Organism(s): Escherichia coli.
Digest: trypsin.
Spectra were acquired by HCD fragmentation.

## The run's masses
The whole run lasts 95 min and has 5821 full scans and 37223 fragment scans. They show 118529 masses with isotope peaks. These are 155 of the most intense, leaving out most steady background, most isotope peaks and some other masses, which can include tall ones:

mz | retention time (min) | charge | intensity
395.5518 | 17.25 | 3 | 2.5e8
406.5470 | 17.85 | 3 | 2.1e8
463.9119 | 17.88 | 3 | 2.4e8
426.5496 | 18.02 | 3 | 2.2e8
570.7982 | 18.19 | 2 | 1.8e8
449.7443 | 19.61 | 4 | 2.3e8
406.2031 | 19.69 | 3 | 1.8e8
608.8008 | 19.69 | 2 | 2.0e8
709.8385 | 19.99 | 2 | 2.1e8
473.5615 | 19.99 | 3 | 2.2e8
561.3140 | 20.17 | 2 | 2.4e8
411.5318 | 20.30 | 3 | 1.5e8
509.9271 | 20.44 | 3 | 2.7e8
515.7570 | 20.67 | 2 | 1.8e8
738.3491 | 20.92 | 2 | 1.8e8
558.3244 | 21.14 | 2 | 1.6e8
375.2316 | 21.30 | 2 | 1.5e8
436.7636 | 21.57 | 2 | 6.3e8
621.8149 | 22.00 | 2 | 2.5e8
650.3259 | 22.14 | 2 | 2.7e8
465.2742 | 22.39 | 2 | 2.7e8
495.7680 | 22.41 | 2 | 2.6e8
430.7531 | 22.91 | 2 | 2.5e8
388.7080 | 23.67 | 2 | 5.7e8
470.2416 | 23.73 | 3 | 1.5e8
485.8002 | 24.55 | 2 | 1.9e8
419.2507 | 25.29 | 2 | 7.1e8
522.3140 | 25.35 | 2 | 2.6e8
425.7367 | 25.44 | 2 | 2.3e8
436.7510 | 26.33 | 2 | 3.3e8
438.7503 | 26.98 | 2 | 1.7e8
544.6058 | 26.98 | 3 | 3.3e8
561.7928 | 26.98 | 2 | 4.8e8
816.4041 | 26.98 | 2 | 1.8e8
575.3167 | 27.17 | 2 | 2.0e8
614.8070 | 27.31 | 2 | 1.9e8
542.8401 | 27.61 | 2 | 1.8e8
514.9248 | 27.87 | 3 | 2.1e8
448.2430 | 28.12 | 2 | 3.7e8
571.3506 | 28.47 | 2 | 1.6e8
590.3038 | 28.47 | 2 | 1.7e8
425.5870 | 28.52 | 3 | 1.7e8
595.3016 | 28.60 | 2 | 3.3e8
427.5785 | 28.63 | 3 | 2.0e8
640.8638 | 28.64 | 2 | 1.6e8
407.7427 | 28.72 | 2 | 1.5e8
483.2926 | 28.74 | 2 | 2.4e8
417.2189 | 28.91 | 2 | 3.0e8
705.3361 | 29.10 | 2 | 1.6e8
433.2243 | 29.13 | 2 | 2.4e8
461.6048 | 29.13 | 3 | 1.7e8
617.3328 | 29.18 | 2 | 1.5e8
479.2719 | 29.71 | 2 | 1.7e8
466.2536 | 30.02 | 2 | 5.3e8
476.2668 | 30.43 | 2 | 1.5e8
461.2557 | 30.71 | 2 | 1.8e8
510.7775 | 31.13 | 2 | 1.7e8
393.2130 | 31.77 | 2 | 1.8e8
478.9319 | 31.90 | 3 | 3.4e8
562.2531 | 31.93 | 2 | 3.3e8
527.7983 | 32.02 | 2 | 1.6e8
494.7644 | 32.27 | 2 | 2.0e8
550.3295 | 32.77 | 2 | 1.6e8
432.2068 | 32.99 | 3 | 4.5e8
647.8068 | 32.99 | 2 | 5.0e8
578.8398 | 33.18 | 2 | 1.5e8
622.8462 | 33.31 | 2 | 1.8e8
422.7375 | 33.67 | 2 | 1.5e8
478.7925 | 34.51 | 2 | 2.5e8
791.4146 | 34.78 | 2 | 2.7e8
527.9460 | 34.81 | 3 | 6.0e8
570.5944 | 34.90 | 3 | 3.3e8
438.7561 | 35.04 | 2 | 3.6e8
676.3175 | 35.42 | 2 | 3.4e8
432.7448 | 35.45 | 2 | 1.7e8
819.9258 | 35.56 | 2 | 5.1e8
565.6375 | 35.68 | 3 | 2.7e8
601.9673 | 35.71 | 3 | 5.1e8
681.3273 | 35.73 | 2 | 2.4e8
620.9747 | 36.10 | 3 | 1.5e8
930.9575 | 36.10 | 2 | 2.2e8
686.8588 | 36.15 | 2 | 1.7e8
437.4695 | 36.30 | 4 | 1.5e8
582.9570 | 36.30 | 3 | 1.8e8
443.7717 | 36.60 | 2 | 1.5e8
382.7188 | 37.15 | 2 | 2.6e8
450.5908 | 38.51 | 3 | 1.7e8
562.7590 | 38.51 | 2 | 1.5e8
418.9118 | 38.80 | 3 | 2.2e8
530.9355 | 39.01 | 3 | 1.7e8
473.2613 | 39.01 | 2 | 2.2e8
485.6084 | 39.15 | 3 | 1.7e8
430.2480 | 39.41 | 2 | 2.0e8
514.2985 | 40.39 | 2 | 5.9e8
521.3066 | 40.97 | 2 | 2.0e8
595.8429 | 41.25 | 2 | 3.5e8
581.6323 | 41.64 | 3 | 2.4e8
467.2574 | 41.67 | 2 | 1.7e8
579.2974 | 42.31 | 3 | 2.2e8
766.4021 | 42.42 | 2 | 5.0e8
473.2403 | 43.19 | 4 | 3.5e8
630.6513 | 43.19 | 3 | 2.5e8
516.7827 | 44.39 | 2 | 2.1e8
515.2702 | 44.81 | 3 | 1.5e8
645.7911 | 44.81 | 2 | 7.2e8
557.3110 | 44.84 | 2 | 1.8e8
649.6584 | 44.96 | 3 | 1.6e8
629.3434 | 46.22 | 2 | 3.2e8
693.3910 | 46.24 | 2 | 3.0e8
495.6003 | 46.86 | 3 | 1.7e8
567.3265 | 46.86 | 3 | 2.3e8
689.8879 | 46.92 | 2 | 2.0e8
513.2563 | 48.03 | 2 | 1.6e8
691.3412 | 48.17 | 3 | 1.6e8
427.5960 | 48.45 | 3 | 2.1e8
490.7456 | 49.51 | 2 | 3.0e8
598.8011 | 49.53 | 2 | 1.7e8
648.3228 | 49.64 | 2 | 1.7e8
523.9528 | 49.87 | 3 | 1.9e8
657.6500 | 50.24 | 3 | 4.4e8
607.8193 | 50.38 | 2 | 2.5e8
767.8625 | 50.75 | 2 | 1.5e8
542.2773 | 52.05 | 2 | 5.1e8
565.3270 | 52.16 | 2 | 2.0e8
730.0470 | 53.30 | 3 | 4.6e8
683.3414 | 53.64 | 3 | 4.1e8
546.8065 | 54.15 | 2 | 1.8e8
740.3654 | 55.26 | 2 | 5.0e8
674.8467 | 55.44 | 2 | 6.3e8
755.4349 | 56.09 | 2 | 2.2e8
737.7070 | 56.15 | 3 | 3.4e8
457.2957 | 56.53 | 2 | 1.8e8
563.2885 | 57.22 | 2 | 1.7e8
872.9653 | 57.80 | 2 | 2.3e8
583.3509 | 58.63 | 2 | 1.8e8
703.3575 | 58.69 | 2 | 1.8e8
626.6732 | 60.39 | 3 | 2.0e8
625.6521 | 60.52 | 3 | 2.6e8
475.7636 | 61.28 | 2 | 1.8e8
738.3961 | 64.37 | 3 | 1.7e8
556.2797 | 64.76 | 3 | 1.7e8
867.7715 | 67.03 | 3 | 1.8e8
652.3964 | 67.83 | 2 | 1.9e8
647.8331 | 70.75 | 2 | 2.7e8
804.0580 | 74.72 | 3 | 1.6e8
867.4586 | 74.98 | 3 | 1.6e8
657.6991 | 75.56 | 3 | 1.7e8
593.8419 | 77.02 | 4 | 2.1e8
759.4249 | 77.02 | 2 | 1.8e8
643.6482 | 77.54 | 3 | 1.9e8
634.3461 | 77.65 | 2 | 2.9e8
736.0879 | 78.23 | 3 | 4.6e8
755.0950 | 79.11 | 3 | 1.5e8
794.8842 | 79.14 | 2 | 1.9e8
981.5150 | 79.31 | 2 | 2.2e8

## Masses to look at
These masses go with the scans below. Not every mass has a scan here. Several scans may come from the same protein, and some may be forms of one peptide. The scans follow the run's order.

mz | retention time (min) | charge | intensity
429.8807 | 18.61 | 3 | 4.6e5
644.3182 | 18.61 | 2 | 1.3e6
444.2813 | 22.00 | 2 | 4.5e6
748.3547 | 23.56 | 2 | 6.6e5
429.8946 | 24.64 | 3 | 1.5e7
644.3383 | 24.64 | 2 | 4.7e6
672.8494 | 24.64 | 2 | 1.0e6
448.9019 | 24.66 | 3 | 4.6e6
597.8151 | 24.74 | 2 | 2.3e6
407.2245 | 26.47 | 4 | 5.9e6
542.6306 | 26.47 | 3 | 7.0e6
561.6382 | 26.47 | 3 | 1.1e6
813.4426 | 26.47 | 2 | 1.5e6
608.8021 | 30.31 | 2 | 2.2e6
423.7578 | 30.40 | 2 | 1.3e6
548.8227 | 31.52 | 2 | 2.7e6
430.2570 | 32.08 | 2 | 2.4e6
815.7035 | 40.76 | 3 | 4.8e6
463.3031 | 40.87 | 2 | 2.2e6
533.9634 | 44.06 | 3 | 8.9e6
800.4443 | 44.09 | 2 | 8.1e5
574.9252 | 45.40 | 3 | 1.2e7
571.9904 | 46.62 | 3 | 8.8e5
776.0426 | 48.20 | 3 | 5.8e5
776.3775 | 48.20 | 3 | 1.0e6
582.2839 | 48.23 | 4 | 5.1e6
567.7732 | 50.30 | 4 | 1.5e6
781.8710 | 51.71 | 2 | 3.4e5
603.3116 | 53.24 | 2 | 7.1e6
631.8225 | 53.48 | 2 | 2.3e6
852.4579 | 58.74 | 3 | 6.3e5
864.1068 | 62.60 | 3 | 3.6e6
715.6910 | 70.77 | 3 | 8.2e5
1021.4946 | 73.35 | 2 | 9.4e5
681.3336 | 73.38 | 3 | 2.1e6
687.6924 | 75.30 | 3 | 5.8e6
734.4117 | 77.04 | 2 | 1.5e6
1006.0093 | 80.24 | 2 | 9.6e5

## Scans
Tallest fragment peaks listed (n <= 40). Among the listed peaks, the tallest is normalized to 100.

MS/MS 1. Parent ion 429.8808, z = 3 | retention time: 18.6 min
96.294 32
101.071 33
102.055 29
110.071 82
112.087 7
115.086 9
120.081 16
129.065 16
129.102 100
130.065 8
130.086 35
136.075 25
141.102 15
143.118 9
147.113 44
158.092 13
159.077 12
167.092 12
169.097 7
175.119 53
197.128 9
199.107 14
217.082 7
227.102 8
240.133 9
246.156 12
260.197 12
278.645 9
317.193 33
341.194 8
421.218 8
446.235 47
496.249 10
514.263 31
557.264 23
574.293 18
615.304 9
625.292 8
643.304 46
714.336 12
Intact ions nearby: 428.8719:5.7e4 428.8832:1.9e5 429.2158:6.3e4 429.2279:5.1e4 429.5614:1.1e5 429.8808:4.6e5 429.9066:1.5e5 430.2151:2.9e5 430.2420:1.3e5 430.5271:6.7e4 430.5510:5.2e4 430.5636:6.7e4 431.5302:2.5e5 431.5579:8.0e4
Putative IDs:
  ERLDEAQEAAR (prob. 99%)
Fragment annotation: 175.119 = y1 +R, 246.156 = y2 +A, 317.193 = y3 +A, 446.235 = y4 +E, 574.293 = y5 +Q, 514.263 = b4, 643.304 = b5 +E, 714.336 = b6 +A, 557.264 = b10++, 158.092 = y1-NH3, 278.645 = y5-H2O++, 496.249 = b4-H2O, 625.292 = b5-H2O, 102.055 = a1, 615.304 = a5, 101.071 = Q immonium, 112.087 = R-NH3 immonium

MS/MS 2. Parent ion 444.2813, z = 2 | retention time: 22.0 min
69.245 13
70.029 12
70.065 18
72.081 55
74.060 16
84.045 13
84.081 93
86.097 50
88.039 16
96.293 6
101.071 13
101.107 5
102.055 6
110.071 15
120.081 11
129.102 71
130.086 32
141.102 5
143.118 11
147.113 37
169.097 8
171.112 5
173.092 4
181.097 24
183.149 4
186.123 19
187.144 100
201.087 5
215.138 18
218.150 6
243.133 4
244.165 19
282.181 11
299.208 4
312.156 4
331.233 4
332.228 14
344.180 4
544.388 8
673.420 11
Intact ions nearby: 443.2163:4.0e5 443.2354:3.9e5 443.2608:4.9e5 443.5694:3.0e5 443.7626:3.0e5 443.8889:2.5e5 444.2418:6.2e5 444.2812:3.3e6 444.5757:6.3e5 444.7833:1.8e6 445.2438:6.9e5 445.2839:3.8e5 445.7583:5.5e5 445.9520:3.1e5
Putative IDs:
  KVDTILAK (prob. 90%)
Fragment annotation: 147.113 = y1 +K, 218.150 = y2 +A, 331.233 = y3 +L, 129.102 = y1-H2O, 130.086 = y1-NH3, 101.107 = a1, 72.081 = V immonium, 74.060 = T immonium, 84.081 = K-NH3 immonium, 86.097 = L/I immonium, 88.039 = D immonium

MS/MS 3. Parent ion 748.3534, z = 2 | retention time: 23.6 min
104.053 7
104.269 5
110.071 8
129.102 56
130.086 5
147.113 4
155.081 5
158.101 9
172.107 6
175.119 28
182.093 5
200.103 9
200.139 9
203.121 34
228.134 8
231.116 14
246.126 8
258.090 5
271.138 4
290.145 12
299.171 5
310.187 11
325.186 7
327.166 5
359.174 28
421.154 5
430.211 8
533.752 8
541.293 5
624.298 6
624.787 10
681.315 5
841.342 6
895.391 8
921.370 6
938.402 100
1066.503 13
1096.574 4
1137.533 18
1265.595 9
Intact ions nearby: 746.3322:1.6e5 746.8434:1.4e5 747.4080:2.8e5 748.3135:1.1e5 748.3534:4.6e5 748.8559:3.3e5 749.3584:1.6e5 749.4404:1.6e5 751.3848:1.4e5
Putative IDs:
  MVQAKPC(+57.02)YVEDR (prob. 99%)
Fragment annotation: 175.119 = y1 +R, 290.145 = y2 +D, 681.315 = y5 +YVE, 841.342 = y6 +C(+57.02), 938.402 = y7 +P, 1066.503 = y8 +K, 533.752 = y8++, 1137.533 = y9 +A, 1265.595 = y10 +Q, 231.116 = b2 +MV, 359.174 = b3 +Q, 430.211 = b4 +A, 921.370 = y7-NH3, 624.298 = y10-H2O++, 624.787 = y10-NH3++, 203.121 = a2, 172.107 = internal QA-CO, 200.103 = internal QA, 200.139 = internal AK, 228.134 = internal VQ, 258.090 = internal PC(+57.02), 299.171 = internal VQA, 421.154 = internal PC(+57.02)Y, 104.053 = M immonium

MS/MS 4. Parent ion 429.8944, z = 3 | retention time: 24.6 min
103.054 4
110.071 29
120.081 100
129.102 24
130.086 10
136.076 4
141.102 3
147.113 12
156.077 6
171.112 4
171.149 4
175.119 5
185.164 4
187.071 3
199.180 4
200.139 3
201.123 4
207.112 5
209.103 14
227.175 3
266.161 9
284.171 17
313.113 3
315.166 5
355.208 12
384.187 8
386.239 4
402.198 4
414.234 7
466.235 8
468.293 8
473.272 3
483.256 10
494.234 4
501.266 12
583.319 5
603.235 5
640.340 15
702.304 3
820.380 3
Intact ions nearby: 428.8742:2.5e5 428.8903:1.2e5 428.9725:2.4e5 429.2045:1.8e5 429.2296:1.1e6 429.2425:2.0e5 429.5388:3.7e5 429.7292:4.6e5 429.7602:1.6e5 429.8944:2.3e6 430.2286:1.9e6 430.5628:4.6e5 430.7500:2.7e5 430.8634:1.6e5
Putative IDs:
  KGEVSFGDIAHK (prob. 99%)
Fragment annotation: 147.113 = y1 +K, 284.171 = y2 +H, 355.208 = y3 +A, 468.293 = y4 +I, 583.319 = y5 +D, 640.340 = y6 +G, 315.166 = b3 +KGE, 414.234 = b4 +V, 501.266 = b5 +S, 820.380 = b8 +FGD, 129.102 = y1-H2O, 130.086 = y1-NH3, 266.161 = y2-H2O, 483.256 = b5-H2O, 386.239 = a4, 473.272 = a5, 187.071 = internal GE, 209.103 = internal AH, 110.071 = H immonium, 120.081 = F immonium

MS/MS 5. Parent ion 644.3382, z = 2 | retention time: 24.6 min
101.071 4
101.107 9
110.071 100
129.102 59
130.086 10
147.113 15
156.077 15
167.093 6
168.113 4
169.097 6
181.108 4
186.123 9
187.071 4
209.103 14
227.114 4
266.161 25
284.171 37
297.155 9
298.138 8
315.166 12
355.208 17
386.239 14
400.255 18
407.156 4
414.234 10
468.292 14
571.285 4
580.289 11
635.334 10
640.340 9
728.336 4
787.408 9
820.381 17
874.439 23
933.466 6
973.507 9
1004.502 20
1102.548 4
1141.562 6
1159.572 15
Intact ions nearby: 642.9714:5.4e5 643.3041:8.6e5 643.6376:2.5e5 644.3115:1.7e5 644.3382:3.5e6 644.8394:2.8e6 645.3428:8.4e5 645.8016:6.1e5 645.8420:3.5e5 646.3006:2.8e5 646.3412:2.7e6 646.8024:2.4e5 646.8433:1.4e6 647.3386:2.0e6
The same neutral mass as scan 4, in a different charge state and at about the same time. Recurring here: that scan's b3, b4, b8, y1, y2, y3, y4 and y6.
Putative IDs:
  KGEVSFGDIAHK (prob. 99%)
Fragment annotation: 147.113 = y1 +K, 284.171 = y2 +H, 355.208 = y3 +A, 468.292 = y4 +I, 640.340 = y6 +GD, 787.408 = y7 +F, 874.439 = y8 +S, 973.507 = y9 +V, 1102.548 = y10 +E, 1159.572 = y11 +G, 580.289 = y11++, 186.123 = b2 +KG, 315.166 = b3 +E, 414.234 = b4 +V, 820.381 = b8, 933.466 = b9 +I, 1004.502 = b10 +A, 1141.562 = b11 +H, 571.285 = b11++, 129.102 = y1-H2O, 130.086 = y1-NH3, 266.161 = y2-H2O, 168.113 = b2-H2O, 169.097 = b2-NH3, 297.155 = b3-H2O, 298.138 = b3-NH3, 101.107 = a1, 386.239 = a4, 635.334 = parent-H2O++, 181.108 = internal AH-CO, 187.071 = internal GE, 209.103 = internal AH, 407.156 = internal SFGD, 110.071 = H immonium

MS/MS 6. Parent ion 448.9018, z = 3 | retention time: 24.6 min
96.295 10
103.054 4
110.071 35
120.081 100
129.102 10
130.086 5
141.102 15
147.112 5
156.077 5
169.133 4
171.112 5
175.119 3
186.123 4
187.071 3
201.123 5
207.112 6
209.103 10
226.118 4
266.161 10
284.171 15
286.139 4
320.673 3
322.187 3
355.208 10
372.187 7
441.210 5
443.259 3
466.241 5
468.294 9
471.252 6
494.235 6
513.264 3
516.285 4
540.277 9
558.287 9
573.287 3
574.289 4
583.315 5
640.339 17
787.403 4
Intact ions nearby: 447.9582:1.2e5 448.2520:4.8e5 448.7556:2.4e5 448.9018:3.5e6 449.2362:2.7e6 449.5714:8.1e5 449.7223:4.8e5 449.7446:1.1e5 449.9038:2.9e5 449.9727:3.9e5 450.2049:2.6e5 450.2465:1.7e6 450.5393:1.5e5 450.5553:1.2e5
Against scan 5, this peptide measures about 57.02 Da heavier. Shared peaks include that scan's y1, y2, y3, y4, y6 and y7. Moved by the same mass: scan 5's b3 to 372.187, b4 to 471.252.
Putative IDs:
  (+57.02)-KGEVSFGDIAHK (prob. 70%)
Fragment annotation: 147.112 = y1 +K, 284.171 = y2 +H, 355.208 = y3 +A, 468.294 = y4 +I, 583.315 = y5 +D, 640.339 = y6 +G, 320.673 = y6++, 787.403 = y7 +F, 186.123 = b1 +(+57.02)-K, 372.187 = b3 +GE, 471.252 = b4 +V, 558.287 = b5 +S, 129.102 = y1-H2O, 130.086 = y1-NH3, 266.161 = y2-H2O, 226.118 = b2-NH3, 540.277 = b5-H2O, 443.259 = a4, 187.071 = internal GE, 209.103 = internal AH, 286.139 = internal GEV, 322.187 = internal IAH, 110.071 = H immonium, 120.081 = F immonium

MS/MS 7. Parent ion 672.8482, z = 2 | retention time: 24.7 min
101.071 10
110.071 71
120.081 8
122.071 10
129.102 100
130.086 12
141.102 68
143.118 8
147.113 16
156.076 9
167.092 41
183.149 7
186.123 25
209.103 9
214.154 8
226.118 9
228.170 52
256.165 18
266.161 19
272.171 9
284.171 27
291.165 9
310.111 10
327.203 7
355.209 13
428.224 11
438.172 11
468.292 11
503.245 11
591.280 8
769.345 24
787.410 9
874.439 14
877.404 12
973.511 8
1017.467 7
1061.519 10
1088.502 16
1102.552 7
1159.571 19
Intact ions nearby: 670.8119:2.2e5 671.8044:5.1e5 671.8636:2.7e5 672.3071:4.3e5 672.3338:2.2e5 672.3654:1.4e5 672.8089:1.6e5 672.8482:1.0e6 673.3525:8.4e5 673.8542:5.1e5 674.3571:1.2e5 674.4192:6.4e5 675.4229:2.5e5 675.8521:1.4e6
Relative to scan 5, this peptide measures about 57.02 Da heavier. Recurring here: scan 5's y2, y3, y4, y7, y8, y9, y10 and y11. Moved by the same mass: that scan's b8 to 877.404, b10 to 1061.519.
Putative IDs:
  (+57.02)-KGEVSFGDIAHK (prob. 60%)
  K(+57.02)GEVSFGDIAHK (prob. 15%)
Fragment annotation, taking the likeliest candidate: 147.113 = y1 +K, 284.171 = y2 +H, 355.209 = y3 +A, 468.292 = y4 +I, 787.410 = y7 +FGD, 874.439 = y8 +S, 973.511 = y9 +V, 1102.552 = y10 +E, 1159.571 = y11 +G, 186.123 = b1 +(+57.02)-K, 877.404 = b8, 1061.519 = b10 +IA, 129.102 = y1-H2O, 130.086 = y1-NH3, 266.161 = y2-H2O, 226.118 = b2-NH3, 591.280 = b11-NH3++, 110.071 = H immonium, 120.081 = F immonium

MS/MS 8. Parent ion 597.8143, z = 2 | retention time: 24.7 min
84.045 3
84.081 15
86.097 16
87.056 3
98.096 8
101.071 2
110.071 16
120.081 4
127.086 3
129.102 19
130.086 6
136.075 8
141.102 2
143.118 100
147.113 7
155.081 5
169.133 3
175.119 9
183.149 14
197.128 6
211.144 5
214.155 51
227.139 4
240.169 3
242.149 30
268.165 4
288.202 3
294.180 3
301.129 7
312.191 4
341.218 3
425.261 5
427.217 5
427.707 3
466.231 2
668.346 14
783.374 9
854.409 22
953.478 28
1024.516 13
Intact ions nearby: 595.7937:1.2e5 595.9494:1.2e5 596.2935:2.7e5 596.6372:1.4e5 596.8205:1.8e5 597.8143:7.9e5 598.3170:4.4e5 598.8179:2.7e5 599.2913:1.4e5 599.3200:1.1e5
Putative IDs:
  (+57.02)-LAVADNEHLR (prob. 85%)
Fragment annotation: 175.119 = y1 +R, 288.202 = y2 +L, 425.261 = y3 +H, 668.346 = y5 +NE, 783.374 = y6 +D, 854.409 = y7 +A, 427.707 = y7++, 953.478 = y8 +V, 1024.516 = y9 +A, 242.149 = b2 +(+57.02)-LA, 341.218 = b3 +V, 143.118 = a1, 214.155 = a2, 84.045 = E-H2O immonium, 86.097 = L/I immonium, 87.056 = N immonium, 110.071 = H immonium

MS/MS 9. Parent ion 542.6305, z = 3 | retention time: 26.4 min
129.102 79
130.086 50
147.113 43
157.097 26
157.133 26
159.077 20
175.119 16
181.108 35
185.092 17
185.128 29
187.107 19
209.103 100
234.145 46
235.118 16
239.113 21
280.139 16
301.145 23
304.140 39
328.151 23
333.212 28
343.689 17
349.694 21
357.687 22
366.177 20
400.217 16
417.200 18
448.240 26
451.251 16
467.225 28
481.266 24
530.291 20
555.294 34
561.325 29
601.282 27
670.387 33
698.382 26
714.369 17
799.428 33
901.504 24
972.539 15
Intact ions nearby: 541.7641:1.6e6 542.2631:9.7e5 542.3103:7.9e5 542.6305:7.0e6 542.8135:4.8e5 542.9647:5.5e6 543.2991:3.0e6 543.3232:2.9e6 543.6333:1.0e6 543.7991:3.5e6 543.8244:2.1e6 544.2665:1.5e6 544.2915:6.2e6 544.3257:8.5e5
Putative IDs:
  SPHAHALITHLDVSK (prob. 99%)
Fragment annotation: 147.113 = y1 +K, 234.145 = y2 +S, 333.212 = y3 +V, 448.240 = y4 +D, 561.325 = y5 +L, 698.382 = y6 +H, 349.694 = y6++, 799.428 = y7 +T, 400.217 = y7++, 481.266 = y13+++, 185.092 = b2 +SP, 601.282 = b6, 301.145 = b6++, 714.369 = b7 +L, 357.687 = b7++, 129.102 = y1-H2O, 130.086 = y1-NH3, 304.140 = b3-H2O, 157.097 = a2, 157.133 = internal AL-CO, 181.108 = internal HA-CO, 185.128 = internal AL, 187.107 = internal VS, 209.103 = internal HA, 235.118 = internal PH, 239.113 = internal TH, 280.139 = internal AHA, 366.177 = internal HLD, 417.200 = internal HAHA, 467.225 = internal THLD

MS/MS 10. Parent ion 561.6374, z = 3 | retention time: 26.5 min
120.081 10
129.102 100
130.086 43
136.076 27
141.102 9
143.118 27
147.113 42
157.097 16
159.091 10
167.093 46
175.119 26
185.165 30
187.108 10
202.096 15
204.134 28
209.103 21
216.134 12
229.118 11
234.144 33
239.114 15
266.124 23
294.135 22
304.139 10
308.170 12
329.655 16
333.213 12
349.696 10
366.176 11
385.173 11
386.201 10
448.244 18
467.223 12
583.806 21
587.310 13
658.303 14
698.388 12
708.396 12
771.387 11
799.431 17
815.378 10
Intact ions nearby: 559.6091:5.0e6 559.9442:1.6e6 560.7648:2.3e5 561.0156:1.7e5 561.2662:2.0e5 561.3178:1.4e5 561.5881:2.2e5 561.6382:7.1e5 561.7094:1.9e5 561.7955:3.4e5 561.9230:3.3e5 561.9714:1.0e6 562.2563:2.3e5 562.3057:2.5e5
Putative IDs:
  SPHAH(+57.02)ALITHLDVSK (prob. 45%)
  (+57.02)-SPHAHALITHLDVSK (prob. 15%)
  SPH(+57.02)AHALITHLDVSK (prob. 10%)
Fragment annotation, taking the likeliest candidate: 147.113 = y1 +K, 234.144 = y2 +S, 333.213 = y3 +V, 448.244 = y4 +D, 698.388 = y6 +HL, 349.696 = y6++, 799.431 = y7 +T, 294.135 = b5++, 658.303 = b6 +A, 329.655 = b6++, 771.387 = b7 +L, 386.201 = b7++, 129.102 = y1-H2O, 130.086 = y1-NH3, 216.134 = y2-H2O, 304.139 = b3-H2O, 157.097 = a2, 366.176 = internal HLD, 467.223 = internal THLD

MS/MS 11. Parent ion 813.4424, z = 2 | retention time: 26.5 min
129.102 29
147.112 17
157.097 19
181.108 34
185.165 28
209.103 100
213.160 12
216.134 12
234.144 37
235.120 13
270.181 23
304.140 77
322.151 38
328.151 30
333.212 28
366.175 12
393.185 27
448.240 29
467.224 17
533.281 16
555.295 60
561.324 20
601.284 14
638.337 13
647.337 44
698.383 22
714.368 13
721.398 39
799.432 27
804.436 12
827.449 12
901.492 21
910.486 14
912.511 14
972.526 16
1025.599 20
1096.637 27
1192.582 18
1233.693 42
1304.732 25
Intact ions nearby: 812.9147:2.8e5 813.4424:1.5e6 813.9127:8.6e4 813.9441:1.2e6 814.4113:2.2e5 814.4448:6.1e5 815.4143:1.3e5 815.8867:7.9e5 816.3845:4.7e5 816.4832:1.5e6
Same neutral mass as scan 9, at another charge and at about the same time. Recurring here: scan 9's b7, y1, y2, y3, y4, y5, y6 and y7.
Putative IDs:
  SPHAHALITHLDVSK (prob. 99%)
Fragment annotation: 147.112 = y1 +K, 234.144 = y2 +S, 333.212 = y3 +V, 448.240 = y4 +D, 561.324 = y5 +L, 698.383 = y6 +H, 799.432 = y7 +T, 912.511 = y8 +I, 1025.599 = y9 +L, 1096.637 = y10 +A, 1233.693 = y11 +H, 1304.732 = y12 +A, 721.398 = y13++ +H, 322.151 = b3 +SPH, 393.185 = b4 +A, 601.284 = b6 +HA, 714.368 = b7 +L, 827.449 = b8 +I, 533.281 = b10++ +TH, 647.337 = b12++ +LD, 129.102 = y1-H2O, 216.134 = y2-H2O, 304.140 = b3-H2O, 910.486 = b9-H2O, 638.337 = b12-H2O++, 157.097 = a2, 804.436 = parent-H2O++, 181.108 = internal HA-CO, 209.103 = internal HA, 235.120 = internal PH, 366.175 = internal HLD, 467.224 = internal THLD

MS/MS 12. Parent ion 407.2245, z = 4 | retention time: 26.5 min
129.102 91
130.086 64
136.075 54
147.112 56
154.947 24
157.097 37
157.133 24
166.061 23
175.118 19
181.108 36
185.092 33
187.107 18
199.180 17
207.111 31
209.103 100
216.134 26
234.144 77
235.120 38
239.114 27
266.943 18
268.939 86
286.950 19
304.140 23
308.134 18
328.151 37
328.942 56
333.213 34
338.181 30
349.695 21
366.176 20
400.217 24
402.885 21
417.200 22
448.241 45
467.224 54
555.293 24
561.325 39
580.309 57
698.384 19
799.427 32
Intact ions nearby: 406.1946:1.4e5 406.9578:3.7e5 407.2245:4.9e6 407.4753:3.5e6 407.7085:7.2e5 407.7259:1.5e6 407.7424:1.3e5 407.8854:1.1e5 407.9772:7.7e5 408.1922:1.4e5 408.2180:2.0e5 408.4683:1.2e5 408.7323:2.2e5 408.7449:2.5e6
Same neutral mass as scan 9, at another charge and at about the same time. Recurring here: that scan's y2, y3, y4, y5, y6, y6++, y7 and y7++.
Putative IDs:
  SPHAHALITHLDVSK (prob. 99%)
Fragment annotation: 147.112 = y1 +K, 234.144 = y2 +S, 333.213 = y3 +V, 448.241 = y4 +D, 561.325 = y5 +L, 698.384 = y6 +H, 349.695 = y6++, 799.427 = y7 +T, 400.217 = y7++, 185.092 = b2 +SP, 129.102 = y1-H2O, 130.086 = y1-NH3, 216.134 = y2-H2O, 304.140 = b3-H2O, 157.097 = a2, 366.176 = internal HLD, 417.200 = internal HAHA, 467.224 = internal THLD

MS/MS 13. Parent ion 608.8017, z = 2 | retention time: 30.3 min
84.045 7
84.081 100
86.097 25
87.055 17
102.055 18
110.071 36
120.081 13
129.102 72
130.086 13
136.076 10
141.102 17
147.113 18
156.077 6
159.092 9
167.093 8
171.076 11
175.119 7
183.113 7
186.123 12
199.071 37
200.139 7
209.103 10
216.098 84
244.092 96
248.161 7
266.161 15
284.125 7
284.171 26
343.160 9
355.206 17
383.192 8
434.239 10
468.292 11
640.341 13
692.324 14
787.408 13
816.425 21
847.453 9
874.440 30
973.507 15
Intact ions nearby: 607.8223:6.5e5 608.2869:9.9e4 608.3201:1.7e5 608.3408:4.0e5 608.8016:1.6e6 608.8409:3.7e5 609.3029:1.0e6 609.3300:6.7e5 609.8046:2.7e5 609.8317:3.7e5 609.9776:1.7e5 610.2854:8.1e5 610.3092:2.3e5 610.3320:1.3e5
Compared with scan 4, this peptide measures about 71.07 Da lighter. Recurring here: that scan's y1, y2, y3, y4 and y6. Moved by the same mass: scan 4's b3 to 244.092 (b2 here), b4 to 343.160 (b3 here).
Putative IDs:
  (+57.02)-GEVSFGDIAHK (prob. 65%)
  GE(+57.02)VSFGDIAHK (prob. 5%)
Fragment annotation, taking the likeliest candidate: 147.113 = y1 +K, 284.171 = y2 +H, 355.206 = y3 +A, 468.292 = y4 +I, 640.341 = y6 +GD, 787.408 = y7 +F, 874.440 = y8 +S, 973.507 = y9 +V, 244.092 = b2 +(+57.02)-GE, 343.160 = b3 +V, 129.102 = y1-H2O, 130.086 = y1-NH3, 266.161 = y2-H2O, 87.055 = a1, 216.098 = a2, 209.103 = internal AH, 84.045 = E-H2O immonium, 84.081 = K-NH3 immonium, 86.097 = L/I immonium, 102.055 = E immonium, 110.071 = H immonium, 120.081 = F immonium

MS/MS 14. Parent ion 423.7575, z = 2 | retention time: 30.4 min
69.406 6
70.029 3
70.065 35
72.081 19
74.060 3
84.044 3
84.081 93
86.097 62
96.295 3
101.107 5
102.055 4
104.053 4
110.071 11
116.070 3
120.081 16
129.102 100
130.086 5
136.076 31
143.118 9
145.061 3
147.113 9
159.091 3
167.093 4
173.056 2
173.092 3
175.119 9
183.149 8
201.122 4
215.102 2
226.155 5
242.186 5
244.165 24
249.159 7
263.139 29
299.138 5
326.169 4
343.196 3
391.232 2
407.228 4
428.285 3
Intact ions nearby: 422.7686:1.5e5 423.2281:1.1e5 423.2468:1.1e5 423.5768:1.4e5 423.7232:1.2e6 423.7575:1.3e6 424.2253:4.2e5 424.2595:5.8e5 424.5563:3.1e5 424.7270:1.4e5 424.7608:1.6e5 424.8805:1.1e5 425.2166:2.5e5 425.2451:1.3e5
Putative IDs: no confident match

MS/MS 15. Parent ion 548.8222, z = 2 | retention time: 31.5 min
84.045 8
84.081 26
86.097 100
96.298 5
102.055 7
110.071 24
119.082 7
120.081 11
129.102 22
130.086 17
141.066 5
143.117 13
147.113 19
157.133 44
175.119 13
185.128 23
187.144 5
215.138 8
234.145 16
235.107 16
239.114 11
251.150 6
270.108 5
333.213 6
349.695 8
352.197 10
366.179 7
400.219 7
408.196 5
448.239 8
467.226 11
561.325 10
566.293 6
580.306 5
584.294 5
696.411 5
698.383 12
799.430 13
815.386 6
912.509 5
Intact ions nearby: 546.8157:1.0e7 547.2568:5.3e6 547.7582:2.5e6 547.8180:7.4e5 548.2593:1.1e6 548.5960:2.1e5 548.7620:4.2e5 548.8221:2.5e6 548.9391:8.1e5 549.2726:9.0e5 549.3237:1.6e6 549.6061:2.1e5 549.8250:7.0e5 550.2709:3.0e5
Relative to scan 12, the neutral mass is about 529.24 Da lighter. The peaks in common include scan 12's y2, y3, y4, y5, y6, y6++, y7 and y7++.
Putative IDs:
  ALITHLDVSK (prob. 99%)
Fragment annotation: 147.113 = y1 +K, 234.145 = y2 +S, 333.213 = y3 +V, 448.239 = y4 +D, 561.325 = y5 +L, 698.383 = y6 +H, 349.695 = y6++, 799.430 = y7 +T, 400.219 = y7++, 912.509 = y8 +I, 185.128 = b2 +AL, 129.102 = y1-H2O, 130.086 = y1-NH3, 157.133 = a2, 187.144 = internal IT-CO, 215.138 = internal IT, 239.114 = internal TH, 251.150 = internal HL, 352.197 = internal ITH, 366.179 = internal HLD, 467.226 = internal THLD, 84.081 = K-NH3 immonium, 86.097 = L/I immonium, 110.071 = H immonium

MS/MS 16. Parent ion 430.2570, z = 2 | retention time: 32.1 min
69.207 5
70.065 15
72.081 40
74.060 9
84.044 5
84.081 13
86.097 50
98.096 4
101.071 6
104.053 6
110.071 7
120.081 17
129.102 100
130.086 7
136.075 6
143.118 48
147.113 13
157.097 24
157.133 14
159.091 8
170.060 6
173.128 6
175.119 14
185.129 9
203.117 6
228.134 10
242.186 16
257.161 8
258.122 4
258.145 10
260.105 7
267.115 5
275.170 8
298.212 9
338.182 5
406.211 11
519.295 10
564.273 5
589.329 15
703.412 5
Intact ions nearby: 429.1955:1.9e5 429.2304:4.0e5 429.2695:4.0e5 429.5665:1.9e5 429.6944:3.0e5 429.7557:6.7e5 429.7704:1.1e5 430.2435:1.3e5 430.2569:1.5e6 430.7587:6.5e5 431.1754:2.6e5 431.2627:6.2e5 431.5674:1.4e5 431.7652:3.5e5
Putative IDs:
  GVAIIMQK (prob. 99%)
Fragment annotation: 147.113 = y1 +K, 275.170 = y2 +Q, 406.211 = y3 +M, 519.295 = y4 +I, 703.412 = y6 +AI, 157.097 = b2 +GV, 228.134 = b3 +A, 130.086 = y1-NH3, 257.161 = y2-H2O, 258.145 = y2-NH3, 129.102 = a2, 157.133 = internal AI-CO, 185.129 = internal AI, 260.105 = internal MQ, 298.212 = internal AII, 72.081 = V immonium, 84.044 = Q-NH3 immonium, 84.081 = K-NH3 immonium, 86.097 = L/I immonium, 101.071 = Q immonium, 104.053 = M immonium

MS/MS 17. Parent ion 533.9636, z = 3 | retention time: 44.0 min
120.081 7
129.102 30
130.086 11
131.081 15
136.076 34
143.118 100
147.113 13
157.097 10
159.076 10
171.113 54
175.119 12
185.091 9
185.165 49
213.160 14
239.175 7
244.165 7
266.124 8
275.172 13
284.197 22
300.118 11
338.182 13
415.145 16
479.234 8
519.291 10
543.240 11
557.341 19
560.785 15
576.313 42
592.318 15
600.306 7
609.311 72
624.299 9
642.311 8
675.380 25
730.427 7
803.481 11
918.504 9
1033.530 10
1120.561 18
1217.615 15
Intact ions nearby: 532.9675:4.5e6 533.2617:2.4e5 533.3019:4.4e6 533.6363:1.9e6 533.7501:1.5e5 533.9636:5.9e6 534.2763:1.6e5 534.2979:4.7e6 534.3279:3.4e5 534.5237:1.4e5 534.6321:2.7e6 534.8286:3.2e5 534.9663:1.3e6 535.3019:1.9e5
Putative IDs:
  AVLVPSDDKVGPFGAK (prob. 99%)
Fragment annotation: 147.113 = y1 +K, 275.172 = y3 +GA, 519.291 = y5 +PF, 576.313 = y6 +G, 675.380 = y7 +V, 803.481 = y8 +K, 918.504 = y9 +D, 1033.530 = y10 +D, 1120.561 = y11 +S, 560.785 = y11++, 1217.615 = y12 +P, 609.311 = y12++, 171.113 = b2 +AV, 284.197 = b3 +L, 129.102 = y1-H2O, 130.086 = y1-NH3, 600.306 = y12-H2O++, 143.118 = a2, 157.097 = internal VG, 185.091 = internal PS, 185.165 = internal VL-CO, 213.160 = internal VL, 300.118 = internal PSD, 415.145 = internal PSDD, 543.240 = internal PSDDK, 642.311 = internal PSDDKV, 120.081 = F immonium

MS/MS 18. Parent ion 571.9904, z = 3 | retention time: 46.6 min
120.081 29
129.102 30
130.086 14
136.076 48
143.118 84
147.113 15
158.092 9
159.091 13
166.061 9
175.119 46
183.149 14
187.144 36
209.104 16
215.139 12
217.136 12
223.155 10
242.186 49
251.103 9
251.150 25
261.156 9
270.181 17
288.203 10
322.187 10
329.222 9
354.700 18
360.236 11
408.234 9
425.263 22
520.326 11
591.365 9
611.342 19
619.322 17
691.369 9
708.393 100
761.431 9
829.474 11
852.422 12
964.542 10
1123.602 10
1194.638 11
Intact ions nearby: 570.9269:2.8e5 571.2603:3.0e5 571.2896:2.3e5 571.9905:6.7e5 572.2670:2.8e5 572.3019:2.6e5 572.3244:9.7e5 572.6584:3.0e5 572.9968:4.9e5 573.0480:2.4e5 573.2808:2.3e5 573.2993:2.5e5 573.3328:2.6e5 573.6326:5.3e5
Putative IDs:
  (+57.02)-LVIHASTQVPWHLR (prob. 70%)
Fragment annotation: 175.119 = y1 +R, 288.203 = y2 +L, 425.263 = y3 +H, 611.342 = y4 +W, 708.393 = y5 +P, 354.700 = y5++, 1123.602 = y9, 1194.638 = y10 +A, 270.181 = b2 +(+57.02)-LV, 520.326 = b4 +IH, 591.365 = b5 +A, 158.092 = y1-NH3, 408.234 = y3-NH3, 691.369 = y5-NH3, 761.431 = b7-H2O, 143.118 = a1, 242.186 = a2, 209.104 = internal HA, 223.155 = internal IH-CO, 251.150 = internal IH, 322.187 = internal IHA, 159.091 = W immonium

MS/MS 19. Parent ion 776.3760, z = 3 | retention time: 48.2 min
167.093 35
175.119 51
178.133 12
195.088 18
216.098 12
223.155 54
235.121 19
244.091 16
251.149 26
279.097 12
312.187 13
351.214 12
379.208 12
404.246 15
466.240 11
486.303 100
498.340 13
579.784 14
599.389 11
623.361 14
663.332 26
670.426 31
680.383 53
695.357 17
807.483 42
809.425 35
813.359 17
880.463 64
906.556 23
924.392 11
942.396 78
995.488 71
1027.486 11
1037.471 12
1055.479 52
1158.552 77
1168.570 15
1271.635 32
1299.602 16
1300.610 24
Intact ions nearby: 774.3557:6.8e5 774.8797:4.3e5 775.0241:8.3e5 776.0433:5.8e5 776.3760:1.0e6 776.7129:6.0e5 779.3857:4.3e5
Putative IDs:
  AIGHSMSEEIIYDAEGHPLTR as its M+1 isotope (prob. 99%)
Fragment annotation: 175.119 = y1 +R, 486.303 = y4 +PLT, 623.361 = y5 +H, 312.187 = y5++, 680.383 = y6 +G, 809.425 = y7 +E, 880.463 = y8 +A, 995.488 = y9 +D, 1158.552 = y10 +Y, 579.784 = y10++, 1271.635 = y11 +I, 379.208 = b4, 466.240 = b5 +S, 813.359 = b8 +MSE, 942.396 = b9 +E, 1055.479 = b10 +I, 1168.570 = b11 +I, 924.392 = b9-H2O, 1037.471 = b10-H2O, 351.214 = a4, 1027.486 = a10, 167.093 = internal GH-CO, 195.088 = internal GH, 235.121 = internal HP, 279.097 = internal YD

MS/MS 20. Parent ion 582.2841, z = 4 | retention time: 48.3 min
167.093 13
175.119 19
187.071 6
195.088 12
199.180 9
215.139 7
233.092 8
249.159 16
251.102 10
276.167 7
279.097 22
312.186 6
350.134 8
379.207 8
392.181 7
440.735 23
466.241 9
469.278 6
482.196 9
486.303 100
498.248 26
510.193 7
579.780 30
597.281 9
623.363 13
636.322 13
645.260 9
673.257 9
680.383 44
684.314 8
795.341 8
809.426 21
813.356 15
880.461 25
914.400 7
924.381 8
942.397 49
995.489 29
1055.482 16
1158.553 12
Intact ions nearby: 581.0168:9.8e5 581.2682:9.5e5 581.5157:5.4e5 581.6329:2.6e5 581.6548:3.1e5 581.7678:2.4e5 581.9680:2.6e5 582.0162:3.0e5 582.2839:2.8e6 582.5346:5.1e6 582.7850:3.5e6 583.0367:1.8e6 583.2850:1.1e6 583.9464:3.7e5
Putative IDs:
  AIGHSMSEEIIYDAEGHPLTR (prob. 99%)
Fragment annotation: 175.119 = y1 +R, 276.167 = y2 +T, 486.303 = y4 +PL, 623.363 = y5 +H, 312.186 = y5++, 680.383 = y6 +G, 809.426 = y7 +E, 880.461 = y8 +A, 440.735 = y8++, 995.489 = y9 +D, 498.248 = y9++, 1158.553 = y10 +Y, 579.780 = y10++, 636.322 = y11++ +I, 379.207 = b4, 466.241 = b5 +S, 597.281 = b6 +M, 684.314 = b7 +S, 813.356 = b8 +E, 942.397 = b9 +E, 1055.482 = b10 +I, 469.278 = y4-NH3, 795.341 = b8-H2O, 924.381 = b9-H2O, 914.400 = a9, 167.093 = internal GH-CO, 187.071 = internal DA, 195.088 = internal GH, 215.139 = internal LT, 251.102 = internal YD-CO, 279.097 = internal YD, 350.134 = internal YDA, 392.181 = internal IYD

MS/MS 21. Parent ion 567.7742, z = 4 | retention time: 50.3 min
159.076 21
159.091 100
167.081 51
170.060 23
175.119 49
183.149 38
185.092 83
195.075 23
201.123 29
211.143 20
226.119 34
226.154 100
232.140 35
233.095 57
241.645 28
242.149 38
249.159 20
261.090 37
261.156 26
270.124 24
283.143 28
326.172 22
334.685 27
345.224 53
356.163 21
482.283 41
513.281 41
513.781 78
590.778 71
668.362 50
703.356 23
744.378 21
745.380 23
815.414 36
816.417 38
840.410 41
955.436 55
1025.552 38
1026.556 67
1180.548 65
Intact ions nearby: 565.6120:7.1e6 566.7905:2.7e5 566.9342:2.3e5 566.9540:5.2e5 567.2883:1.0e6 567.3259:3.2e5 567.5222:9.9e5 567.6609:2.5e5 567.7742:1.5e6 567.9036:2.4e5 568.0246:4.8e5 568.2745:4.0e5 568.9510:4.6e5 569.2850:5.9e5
Putative IDs:
  EMIQWSSPKPQN(+0.98)GDWHIGR as its M+1 isotope (prob. 90%)
Fragment annotation: 175.119 = y1 +R, 232.140 = y2 +G, 345.224 = y3 +I, 482.283 = y4 +H, 241.645 = y4++, 668.362 = y5 +W, 334.685 = y5++, 840.410 = y7 +GD, 955.436 = y8 +N(+0.98), 1180.548 = y10 +PQ, 590.778 = y10++, 703.356 = y12++ +PK, 261.090 = b2 +EM, 326.172 = y5-NH3++, 356.163 = b3-H2O, 233.095 = a2, 167.081 = internal SP-H2O, 185.092 = internal SP, 226.119 = internal PQ, 226.154 = internal PK, 242.149 = internal IQ, 159.091 = W immonium

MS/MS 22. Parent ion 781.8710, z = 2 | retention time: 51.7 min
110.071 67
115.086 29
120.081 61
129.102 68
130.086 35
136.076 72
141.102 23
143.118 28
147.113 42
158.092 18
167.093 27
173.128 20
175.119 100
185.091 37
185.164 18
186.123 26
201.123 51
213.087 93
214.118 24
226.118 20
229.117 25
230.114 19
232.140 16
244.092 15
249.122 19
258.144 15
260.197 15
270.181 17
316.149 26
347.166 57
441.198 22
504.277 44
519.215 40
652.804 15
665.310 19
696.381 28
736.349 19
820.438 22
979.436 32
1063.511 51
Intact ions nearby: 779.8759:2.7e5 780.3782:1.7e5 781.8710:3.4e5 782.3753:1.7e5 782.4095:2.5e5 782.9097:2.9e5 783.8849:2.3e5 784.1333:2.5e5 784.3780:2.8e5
Putative IDs:
  SGIPDIDQANC(+57.02)MIK as its M+1 isotope (prob. 90%)
Fragment annotation: 147.113 = y1 +K, 260.197 = y2 +I, 665.310 = y5 +NC(+57.02)M, 736.349 = y6 +A, 979.436 = y8 +DQ, 652.804 = y11++ +PDI, 258.144 = b3 +SGI, 129.102 = y1-H2O, 130.086 = y1-NH3

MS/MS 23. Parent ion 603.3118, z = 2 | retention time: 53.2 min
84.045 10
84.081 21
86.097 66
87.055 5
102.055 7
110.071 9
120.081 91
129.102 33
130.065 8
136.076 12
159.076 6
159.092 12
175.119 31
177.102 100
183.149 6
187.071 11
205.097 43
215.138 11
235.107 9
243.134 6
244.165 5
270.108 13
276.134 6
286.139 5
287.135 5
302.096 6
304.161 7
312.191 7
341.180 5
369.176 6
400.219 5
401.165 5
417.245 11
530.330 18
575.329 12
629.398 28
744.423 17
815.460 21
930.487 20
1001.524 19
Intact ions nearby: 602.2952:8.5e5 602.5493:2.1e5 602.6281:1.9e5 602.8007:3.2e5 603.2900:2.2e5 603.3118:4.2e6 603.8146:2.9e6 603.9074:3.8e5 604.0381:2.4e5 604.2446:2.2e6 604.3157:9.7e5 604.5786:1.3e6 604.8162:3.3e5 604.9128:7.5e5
Putative IDs:
  GFADADVIIER (prob. 99%)
Fragment annotation: 175.119 = y1 +R, 304.161 = y2 +E, 417.245 = y3 +I, 530.330 = y4 +I, 629.398 = y5 +V, 744.423 = y6 +D, 815.460 = y7 +A, 930.487 = y8 +D, 1001.524 = y9 +A, 205.097 = b2 +GF, 276.134 = b3 +A, 287.135 = y2-NH3, 400.219 = y3-NH3, 177.102 = a2, 159.076 = internal AD-CO, 187.071 = internal AD, 215.138 = internal IE-CO, 243.134 = internal IE, 286.139 = internal ADV, 302.096 = internal DAD, 401.165 = internal DADV, 84.045 = E-H2O immonium, 86.097 = L/I immonium, 102.055 = E immonium, 120.081 = F immonium

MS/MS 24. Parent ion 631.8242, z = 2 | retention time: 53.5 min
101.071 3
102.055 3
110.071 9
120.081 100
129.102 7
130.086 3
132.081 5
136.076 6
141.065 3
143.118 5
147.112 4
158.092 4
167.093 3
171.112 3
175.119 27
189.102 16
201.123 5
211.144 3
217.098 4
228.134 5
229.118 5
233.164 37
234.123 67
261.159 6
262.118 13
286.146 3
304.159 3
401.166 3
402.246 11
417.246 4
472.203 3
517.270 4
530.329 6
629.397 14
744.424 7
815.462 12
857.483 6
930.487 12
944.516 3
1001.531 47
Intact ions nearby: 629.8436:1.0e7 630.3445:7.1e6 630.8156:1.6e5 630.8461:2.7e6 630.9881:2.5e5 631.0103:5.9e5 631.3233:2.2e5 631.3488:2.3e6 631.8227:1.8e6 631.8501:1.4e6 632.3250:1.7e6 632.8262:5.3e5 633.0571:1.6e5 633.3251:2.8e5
Compared with scan 23, this peptide measures about 57.02 Da heavier. The peaks in common include scan 23's y2, y3, y4, y5, y6, y7, y8 and y9. Shifted by that mass: scan 23's b2 to 262.118.
Putative IDs:
  (+57.02)-GFADADVIIER (prob. 65%)
Fragment annotation: 175.119 = y1 +R, 304.159 = y2 +E, 417.246 = y3 +I, 530.329 = y4 +I, 629.397 = y5 +V, 744.424 = y6 +D, 815.462 = y7 +A, 930.487 = y8 +D, 1001.531 = y9 +A, 262.118 = b2 +(+57.02)-GF, 158.092 = y1-NH3, 234.123 = a2, 401.166 = internal DADV, 102.055 = E immonium, 120.081 = F immonium

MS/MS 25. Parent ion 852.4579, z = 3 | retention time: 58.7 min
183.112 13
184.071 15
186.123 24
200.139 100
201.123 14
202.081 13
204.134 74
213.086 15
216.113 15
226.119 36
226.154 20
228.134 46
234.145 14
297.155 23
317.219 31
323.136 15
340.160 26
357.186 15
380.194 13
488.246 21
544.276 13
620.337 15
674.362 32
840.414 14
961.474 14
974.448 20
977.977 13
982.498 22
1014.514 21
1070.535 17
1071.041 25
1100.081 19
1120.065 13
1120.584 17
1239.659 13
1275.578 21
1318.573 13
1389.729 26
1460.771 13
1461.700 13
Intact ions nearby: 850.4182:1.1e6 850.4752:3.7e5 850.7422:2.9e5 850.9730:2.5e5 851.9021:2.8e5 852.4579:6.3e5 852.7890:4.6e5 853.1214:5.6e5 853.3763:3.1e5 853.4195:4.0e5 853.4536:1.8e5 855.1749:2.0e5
Putative IDs:
  KNNPQATIDIAPTFRDDLEVIGK (prob. 90%)
Fragment annotation: 204.134 = y2 +GK, 317.219 = y3 +I, 1389.729 = y12, 1460.771 = y13 +A, 1100.081 = y20++, 357.186 = b3 +KNN, 982.498 = b9, 1070.535 = b19++, 1120.065 = b20++ +V, 186.123 = y2-H2O, 226.119 = b2-NH3, 340.160 = b3-NH3, 297.155 = internal PQA, 1071.041 = b19++ M+1

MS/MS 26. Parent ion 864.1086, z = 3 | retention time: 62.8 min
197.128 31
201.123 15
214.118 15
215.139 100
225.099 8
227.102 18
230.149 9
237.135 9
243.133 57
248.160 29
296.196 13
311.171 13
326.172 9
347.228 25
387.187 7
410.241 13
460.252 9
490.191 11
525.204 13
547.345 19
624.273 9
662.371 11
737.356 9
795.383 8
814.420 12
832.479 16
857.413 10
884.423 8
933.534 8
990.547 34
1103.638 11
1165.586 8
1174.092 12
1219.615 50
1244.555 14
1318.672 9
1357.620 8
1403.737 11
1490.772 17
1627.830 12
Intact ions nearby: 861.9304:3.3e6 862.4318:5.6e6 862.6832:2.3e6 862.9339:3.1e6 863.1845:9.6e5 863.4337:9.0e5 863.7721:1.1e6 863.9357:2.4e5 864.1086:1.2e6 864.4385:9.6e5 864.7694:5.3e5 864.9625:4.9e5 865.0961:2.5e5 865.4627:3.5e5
Putative IDs:
  LESDGTFIVHSGGADIGTGLDTVVTK as its M+1 isotope (prob. 90%)
Fragment annotation: 248.160 = y2 +TK, 347.228 = y3 +V, 547.345 = y5 +TV, 662.371 = y6 +D, 832.479 = y8 +GL, 933.534 = y9 +T, 990.547 = y10 +G, 1103.638 = y11 +I, 1403.737 = y15, 1490.772 = y16 +S, 1627.830 = y17 +H, 814.420 = y17++, 1174.092 = y24++, 243.133 = b2 +LE, 230.149 = y2-H2O, 1165.586 = y24-NH3++, 215.139 = a2, 201.123 = internal TV, 225.099 = internal HS, 237.135 = internal VH, 387.187 = internal DIGT

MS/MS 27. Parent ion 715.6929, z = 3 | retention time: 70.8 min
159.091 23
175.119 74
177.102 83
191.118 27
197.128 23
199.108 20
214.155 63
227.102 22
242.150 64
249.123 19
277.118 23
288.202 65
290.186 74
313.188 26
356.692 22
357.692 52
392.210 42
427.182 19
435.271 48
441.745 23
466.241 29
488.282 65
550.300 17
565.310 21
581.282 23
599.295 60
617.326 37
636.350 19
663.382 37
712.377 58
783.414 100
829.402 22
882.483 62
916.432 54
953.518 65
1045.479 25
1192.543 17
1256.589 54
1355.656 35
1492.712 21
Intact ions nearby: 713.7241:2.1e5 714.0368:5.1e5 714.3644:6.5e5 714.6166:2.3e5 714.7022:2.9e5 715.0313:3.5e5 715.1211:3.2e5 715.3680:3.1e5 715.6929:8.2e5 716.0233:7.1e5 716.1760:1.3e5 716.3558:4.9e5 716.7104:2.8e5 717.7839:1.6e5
Putative IDs:
  (+57.02)-FIGSHLAVAFESDPEAEIR (prob. 70%)
  FIGSH(+57.02)LAVAFESDPEAEIR (prob. 5%)
Fragment annotation, taking the likeliest candidate: 175.119 = y1 +R, 288.202 = y2 +I, 488.282 = y4 +AE, 617.326 = y5 +E, 357.692 = y6++ +P, 829.402 = y7 +D, 916.432 = y8 +S, 1045.479 = y9 +E, 1192.543 = y10 +F, 599.295 = b5, 712.377 = b6 +L, 356.692 = b6++, 783.414 = b7 +A, 392.210 = b7++, 882.483 = b8 +V, 441.745 = b8++, 953.518 = b9 +A, 581.282 = b5-H2O, 177.102 = a1, 290.186 = a2, 199.108 = internal PE-CO, 227.102 = internal PE, 242.150 = internal AVA, 249.123 = internal FE-CO, 277.118 = internal FE, 427.182 = internal PEAE

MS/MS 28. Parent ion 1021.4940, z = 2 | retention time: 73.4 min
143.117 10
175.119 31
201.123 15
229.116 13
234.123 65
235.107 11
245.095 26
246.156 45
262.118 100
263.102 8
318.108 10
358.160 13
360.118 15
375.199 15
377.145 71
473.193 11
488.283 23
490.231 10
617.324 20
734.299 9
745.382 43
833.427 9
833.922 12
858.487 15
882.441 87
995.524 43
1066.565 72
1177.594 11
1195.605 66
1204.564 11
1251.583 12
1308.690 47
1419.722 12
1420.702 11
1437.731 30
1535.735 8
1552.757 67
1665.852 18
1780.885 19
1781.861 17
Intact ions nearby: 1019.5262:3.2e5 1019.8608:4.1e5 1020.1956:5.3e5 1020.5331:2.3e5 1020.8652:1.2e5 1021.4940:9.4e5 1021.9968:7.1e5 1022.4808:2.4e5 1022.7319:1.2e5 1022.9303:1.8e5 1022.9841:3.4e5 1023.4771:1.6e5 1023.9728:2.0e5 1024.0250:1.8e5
Putative IDs:
  NFDIDELEALHQELEAR (prob. 99%)
Fragment annotation: 175.119 = y1 +R, 246.156 = y2 +A, 375.199 = y3 +E, 488.283 = y4 +L, 617.324 = y5 +E, 745.382 = y6 +Q, 882.441 = y7 +H, 995.524 = y8 +L, 1066.565 = y9 +A, 1195.605 = y10 +E, 1308.690 = y11 +L, 1437.731 = y12 +E, 1552.757 = y13 +D, 1665.852 = y14 +I, 833.427 = y14++, 1780.885 = y15 +D, 262.118 = b2 +NF, 377.145 = b3 +D, 490.231 = b4 +I, 734.299 = b6 +DE, 1177.594 = y10-H2O, 1419.722 = y12-H2O, 1420.702 = y12-NH3, 1535.735 = y13-NH3, 360.118 = b3-NH3, 234.123 = a2, 201.123 = internal DI-CO, 229.116 = internal DI, 235.107 = internal FD-CO, 263.102 = internal FD, 358.160 = internal IDE, 833.922 = y14++ M+1

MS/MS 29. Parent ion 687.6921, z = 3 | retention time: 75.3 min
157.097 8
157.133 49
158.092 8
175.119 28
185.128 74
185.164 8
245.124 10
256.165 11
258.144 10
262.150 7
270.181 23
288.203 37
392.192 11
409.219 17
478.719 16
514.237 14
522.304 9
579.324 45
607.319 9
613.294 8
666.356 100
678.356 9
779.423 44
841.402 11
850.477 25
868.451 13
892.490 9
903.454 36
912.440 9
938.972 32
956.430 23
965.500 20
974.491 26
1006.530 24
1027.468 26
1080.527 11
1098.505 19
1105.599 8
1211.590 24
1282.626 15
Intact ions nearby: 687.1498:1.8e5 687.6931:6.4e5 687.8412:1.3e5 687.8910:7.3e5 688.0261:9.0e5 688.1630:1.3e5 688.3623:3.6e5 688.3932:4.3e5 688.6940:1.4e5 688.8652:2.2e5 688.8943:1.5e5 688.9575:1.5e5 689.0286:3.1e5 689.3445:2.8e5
Putative IDs:
  IAAPTREEIDDALSGLFSR (prob. 99%)
Fragment annotation: 175.119 = y1 +R, 262.150 = y2 +S, 409.219 = y3 +F, 522.304 = y4 +L, 579.324 = y5 +G, 666.356 = y6 +S, 850.477 = y8 +AL, 965.500 = y9 +D, 1080.527 = y10 +D, 903.454 = y16++, 938.972 = y17++ +A, 974.491 = y18++ +A, 185.128 = b2 +IA, 256.165 = b3 +A, 868.451 = b8, 1211.590 = b11 +IDD, 1282.626 = b12 +A, 158.092 = y1-NH3, 245.124 = y2-NH3, 392.192 = y3-NH3, 157.133 = a2, 258.144 = internal LSG, 613.294 = internal PTREE
Probably mixed in: GVLVNITAGFDLR/2 at m/z 687.89, with 157.097 = b2, 270.181 = b3, 288.203 = y2, 607.319 = y5, 678.356 = y6, 892.490 = y8, 1006.530 = y9, 1105.599 = y10

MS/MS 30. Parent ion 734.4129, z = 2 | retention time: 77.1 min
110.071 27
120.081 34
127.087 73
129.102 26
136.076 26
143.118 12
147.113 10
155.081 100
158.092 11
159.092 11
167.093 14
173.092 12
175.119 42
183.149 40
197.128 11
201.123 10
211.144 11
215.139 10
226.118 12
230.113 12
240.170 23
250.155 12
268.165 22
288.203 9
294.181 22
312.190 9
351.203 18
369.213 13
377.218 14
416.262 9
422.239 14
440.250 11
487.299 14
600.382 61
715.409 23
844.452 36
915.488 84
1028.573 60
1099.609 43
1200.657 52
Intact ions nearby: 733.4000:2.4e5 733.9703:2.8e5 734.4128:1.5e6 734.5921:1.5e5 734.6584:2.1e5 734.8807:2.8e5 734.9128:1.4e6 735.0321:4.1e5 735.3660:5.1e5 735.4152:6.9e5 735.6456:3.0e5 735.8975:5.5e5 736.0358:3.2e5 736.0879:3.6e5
Putative IDs:
  GPITALAEDLAQLR (prob. 99%)
Fragment annotation: 175.119 = y1 +R, 288.203 = y2 +L, 416.262 = y3 +Q, 487.299 = y4 +A, 600.382 = y5 +L, 715.409 = y6 +D, 844.452 = y7 +E, 915.488 = y8 +A, 1028.573 = y9 +L, 1099.609 = y10 +A, 1200.657 = y11 +T, 155.081 = b2 +GP, 268.165 = b3 +I, 369.213 = b4 +T, 440.250 = b5 +A, 158.092 = y1-NH3, 250.155 = b3-H2O, 351.203 = b4-H2O, 422.239 = b5-H2O, 127.087 = a2, 240.170 = a3, 173.092 = internal TA, 183.149 = internal PI-CO, 197.128 = internal IT-H2O, 211.144 = internal PI, 215.139 = internal IT, 294.181 = internal PIT-H2O, 312.190 = internal PIT

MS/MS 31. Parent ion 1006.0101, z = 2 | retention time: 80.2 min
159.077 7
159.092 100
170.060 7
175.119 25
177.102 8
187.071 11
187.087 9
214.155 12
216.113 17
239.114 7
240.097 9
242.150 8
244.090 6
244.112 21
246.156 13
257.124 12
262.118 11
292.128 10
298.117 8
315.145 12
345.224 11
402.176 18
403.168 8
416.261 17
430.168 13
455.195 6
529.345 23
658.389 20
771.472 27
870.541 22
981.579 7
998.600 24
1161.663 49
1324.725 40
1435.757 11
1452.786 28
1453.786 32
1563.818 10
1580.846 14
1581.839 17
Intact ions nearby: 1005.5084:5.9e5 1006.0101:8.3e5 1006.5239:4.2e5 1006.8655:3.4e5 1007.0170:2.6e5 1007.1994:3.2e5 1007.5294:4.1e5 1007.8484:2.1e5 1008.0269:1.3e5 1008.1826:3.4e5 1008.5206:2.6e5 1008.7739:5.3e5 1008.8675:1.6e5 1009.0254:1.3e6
Putative IDs:
  DAGWQQYYQVIELAVAR as its M+1 isotope (prob. 99%)
Fragment annotation: 175.119 = y1 +R, 246.156 = y2 +A, 345.224 = y3 +V, 416.261 = y4 +A, 529.345 = y5 +L, 658.389 = y6 +E, 771.472 = y7 +I, 870.541 = y8 +V, 998.600 = y9 +Q, 1161.663 = y10 +Y, 1324.725 = y11 +Y, 1452.786 = y12 +Q, 1580.846 = y13 +Q, 187.071 = b2 +DA, 244.090 = b3 +G, 430.168 = b4 +W, 981.579 = y9-NH3, 1435.757 = y12-NH3, 1563.818 = y13-NH3, 159.077 = a2, 402.176 = a4, 242.150 = internal AVA, 257.124 = internal QQ, 292.128 = internal QY, 315.145 = internal WQ, 455.195 = internal QYY, 159.092 = W immonium, 1453.786 = y12 M+1, 1581.839 = y13 M+1

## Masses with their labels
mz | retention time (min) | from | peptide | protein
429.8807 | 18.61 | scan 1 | ERLDEAQEAAR | mukB
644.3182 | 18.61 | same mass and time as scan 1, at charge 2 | ERLDEAQEAAR | mukB
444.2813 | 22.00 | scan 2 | KVDTILAK | efeO
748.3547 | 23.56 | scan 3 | MVQAKPC(+57.02)YVEDR | xdhD
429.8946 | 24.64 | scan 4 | KGEVSFGDIAHK | xdhD
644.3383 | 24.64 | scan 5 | KGEVSFGDIAHK | xdhD
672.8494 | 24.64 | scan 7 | (+57.02)-KGEVSFGDIAHK (uncertain) | xdhD, if the peptide is right
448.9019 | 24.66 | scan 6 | (+57.02)-KGEVSFGDIAHK (uncertain) | xdhD, if the peptide is right
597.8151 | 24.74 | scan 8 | (+57.02)-LAVADNEHLR | mukB
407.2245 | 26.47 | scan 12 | SPHAHALITHLDVSK | xdhD
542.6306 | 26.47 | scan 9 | SPHAHALITHLDVSK | xdhD
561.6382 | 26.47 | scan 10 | SPHAH(+57.02)ALITHLDVSK (only a guess) | xdhD, if the peptide is right
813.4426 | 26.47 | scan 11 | SPHAHALITHLDVSK | xdhD
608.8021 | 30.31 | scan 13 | (+57.02)-GEVSFGDIAHK (uncertain) | xdhD, if the peptide is right
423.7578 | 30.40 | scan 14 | unknown | -
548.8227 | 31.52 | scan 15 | ALITHLDVSK | xdhD
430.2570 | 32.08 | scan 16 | GVAIIMQK | xdhD
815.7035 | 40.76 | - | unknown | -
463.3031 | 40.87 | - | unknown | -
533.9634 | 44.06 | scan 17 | AVLVPSDDKVGPFGAK | xdhD
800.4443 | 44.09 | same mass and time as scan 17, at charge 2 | AVLVPSDDKVGPFGAK | xdhD
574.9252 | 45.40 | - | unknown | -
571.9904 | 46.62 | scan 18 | (+57.02)-LVIHASTQVPWHLR (uncertain) | xdhD, if the peptide is right
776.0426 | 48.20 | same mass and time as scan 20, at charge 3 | AIGHSMSEEIIYDAEGHPLTR | xdhD
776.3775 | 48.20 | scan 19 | AIGHSMSEEIIYDAEGHPLTR as its M+1 isotope | xdhD
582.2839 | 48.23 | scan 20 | AIGHSMSEEIIYDAEGHPLTR | xdhD
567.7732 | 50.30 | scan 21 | EMIQWSSPKPQN(+0.98)GDWHIGR as its M+1 isotope | xdhD
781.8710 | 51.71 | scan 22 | SGIPDIDQANC(+57.02)MIK as its M+1 isotope | xdhD
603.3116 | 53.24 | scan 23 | GFADADVIIER | xdhD
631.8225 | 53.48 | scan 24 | (+57.02)-GFADADVIIER (uncertain) | xdhD, if the peptide is right
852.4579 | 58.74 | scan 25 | KNNPQATIDIAPTFRDDLEVIGK | xdhD
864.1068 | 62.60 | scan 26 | LESDGTFIVHSGGADIGTGLDTVVTK as its M+1 isotope | xdhD
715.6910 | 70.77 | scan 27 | (+57.02)-FIGSHLAVAFESDPEAEIR (uncertain) | mukB, if the peptide is right
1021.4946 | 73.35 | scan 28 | NFDIDELEALHQELEAR | mukB
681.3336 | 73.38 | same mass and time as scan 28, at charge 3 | NFDIDELEALHQELEAR | mukB
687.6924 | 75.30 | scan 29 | IAAPTREEIDDALSGLFSR | xdhD
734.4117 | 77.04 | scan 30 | GPITALAEDLAQLR | efeO
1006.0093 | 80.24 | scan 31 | DAGWQQYYQVIELAVAR as its M+1 isotope | xdhD

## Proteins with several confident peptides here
- Scans 1, 8 and 28: 3 peptides of Chromosome partition protein MukB (mukB, Q8XDG0). These scans cover residues 549-565, 900-910 and 1159-1168 of its 1486 residues. Scan 27 may belong here too.
- Scans 2 and 30: 2 peptides of Iron uptake system component EfeO (efeO, Q8XAS6). These scans cover residues 326-333 and 356-369 of its 375 residues.
- Scans 3, 4, 5, 9, 11, 12, 15, 16, 17, 19, 20, 21, 22, 23, 25, 26, 29 and 31: 14 peptides of Probable hypoxanthine oxidase XdhD (xdhD, Q8XD64). These scans cover residues 116-174, 184-195, 208-222, 371-381, 630-696, 776-787, 859-879 and 898-913 of its 956 residues. Scans 6, 7, 10, 13, 18 and 24 may belong here too.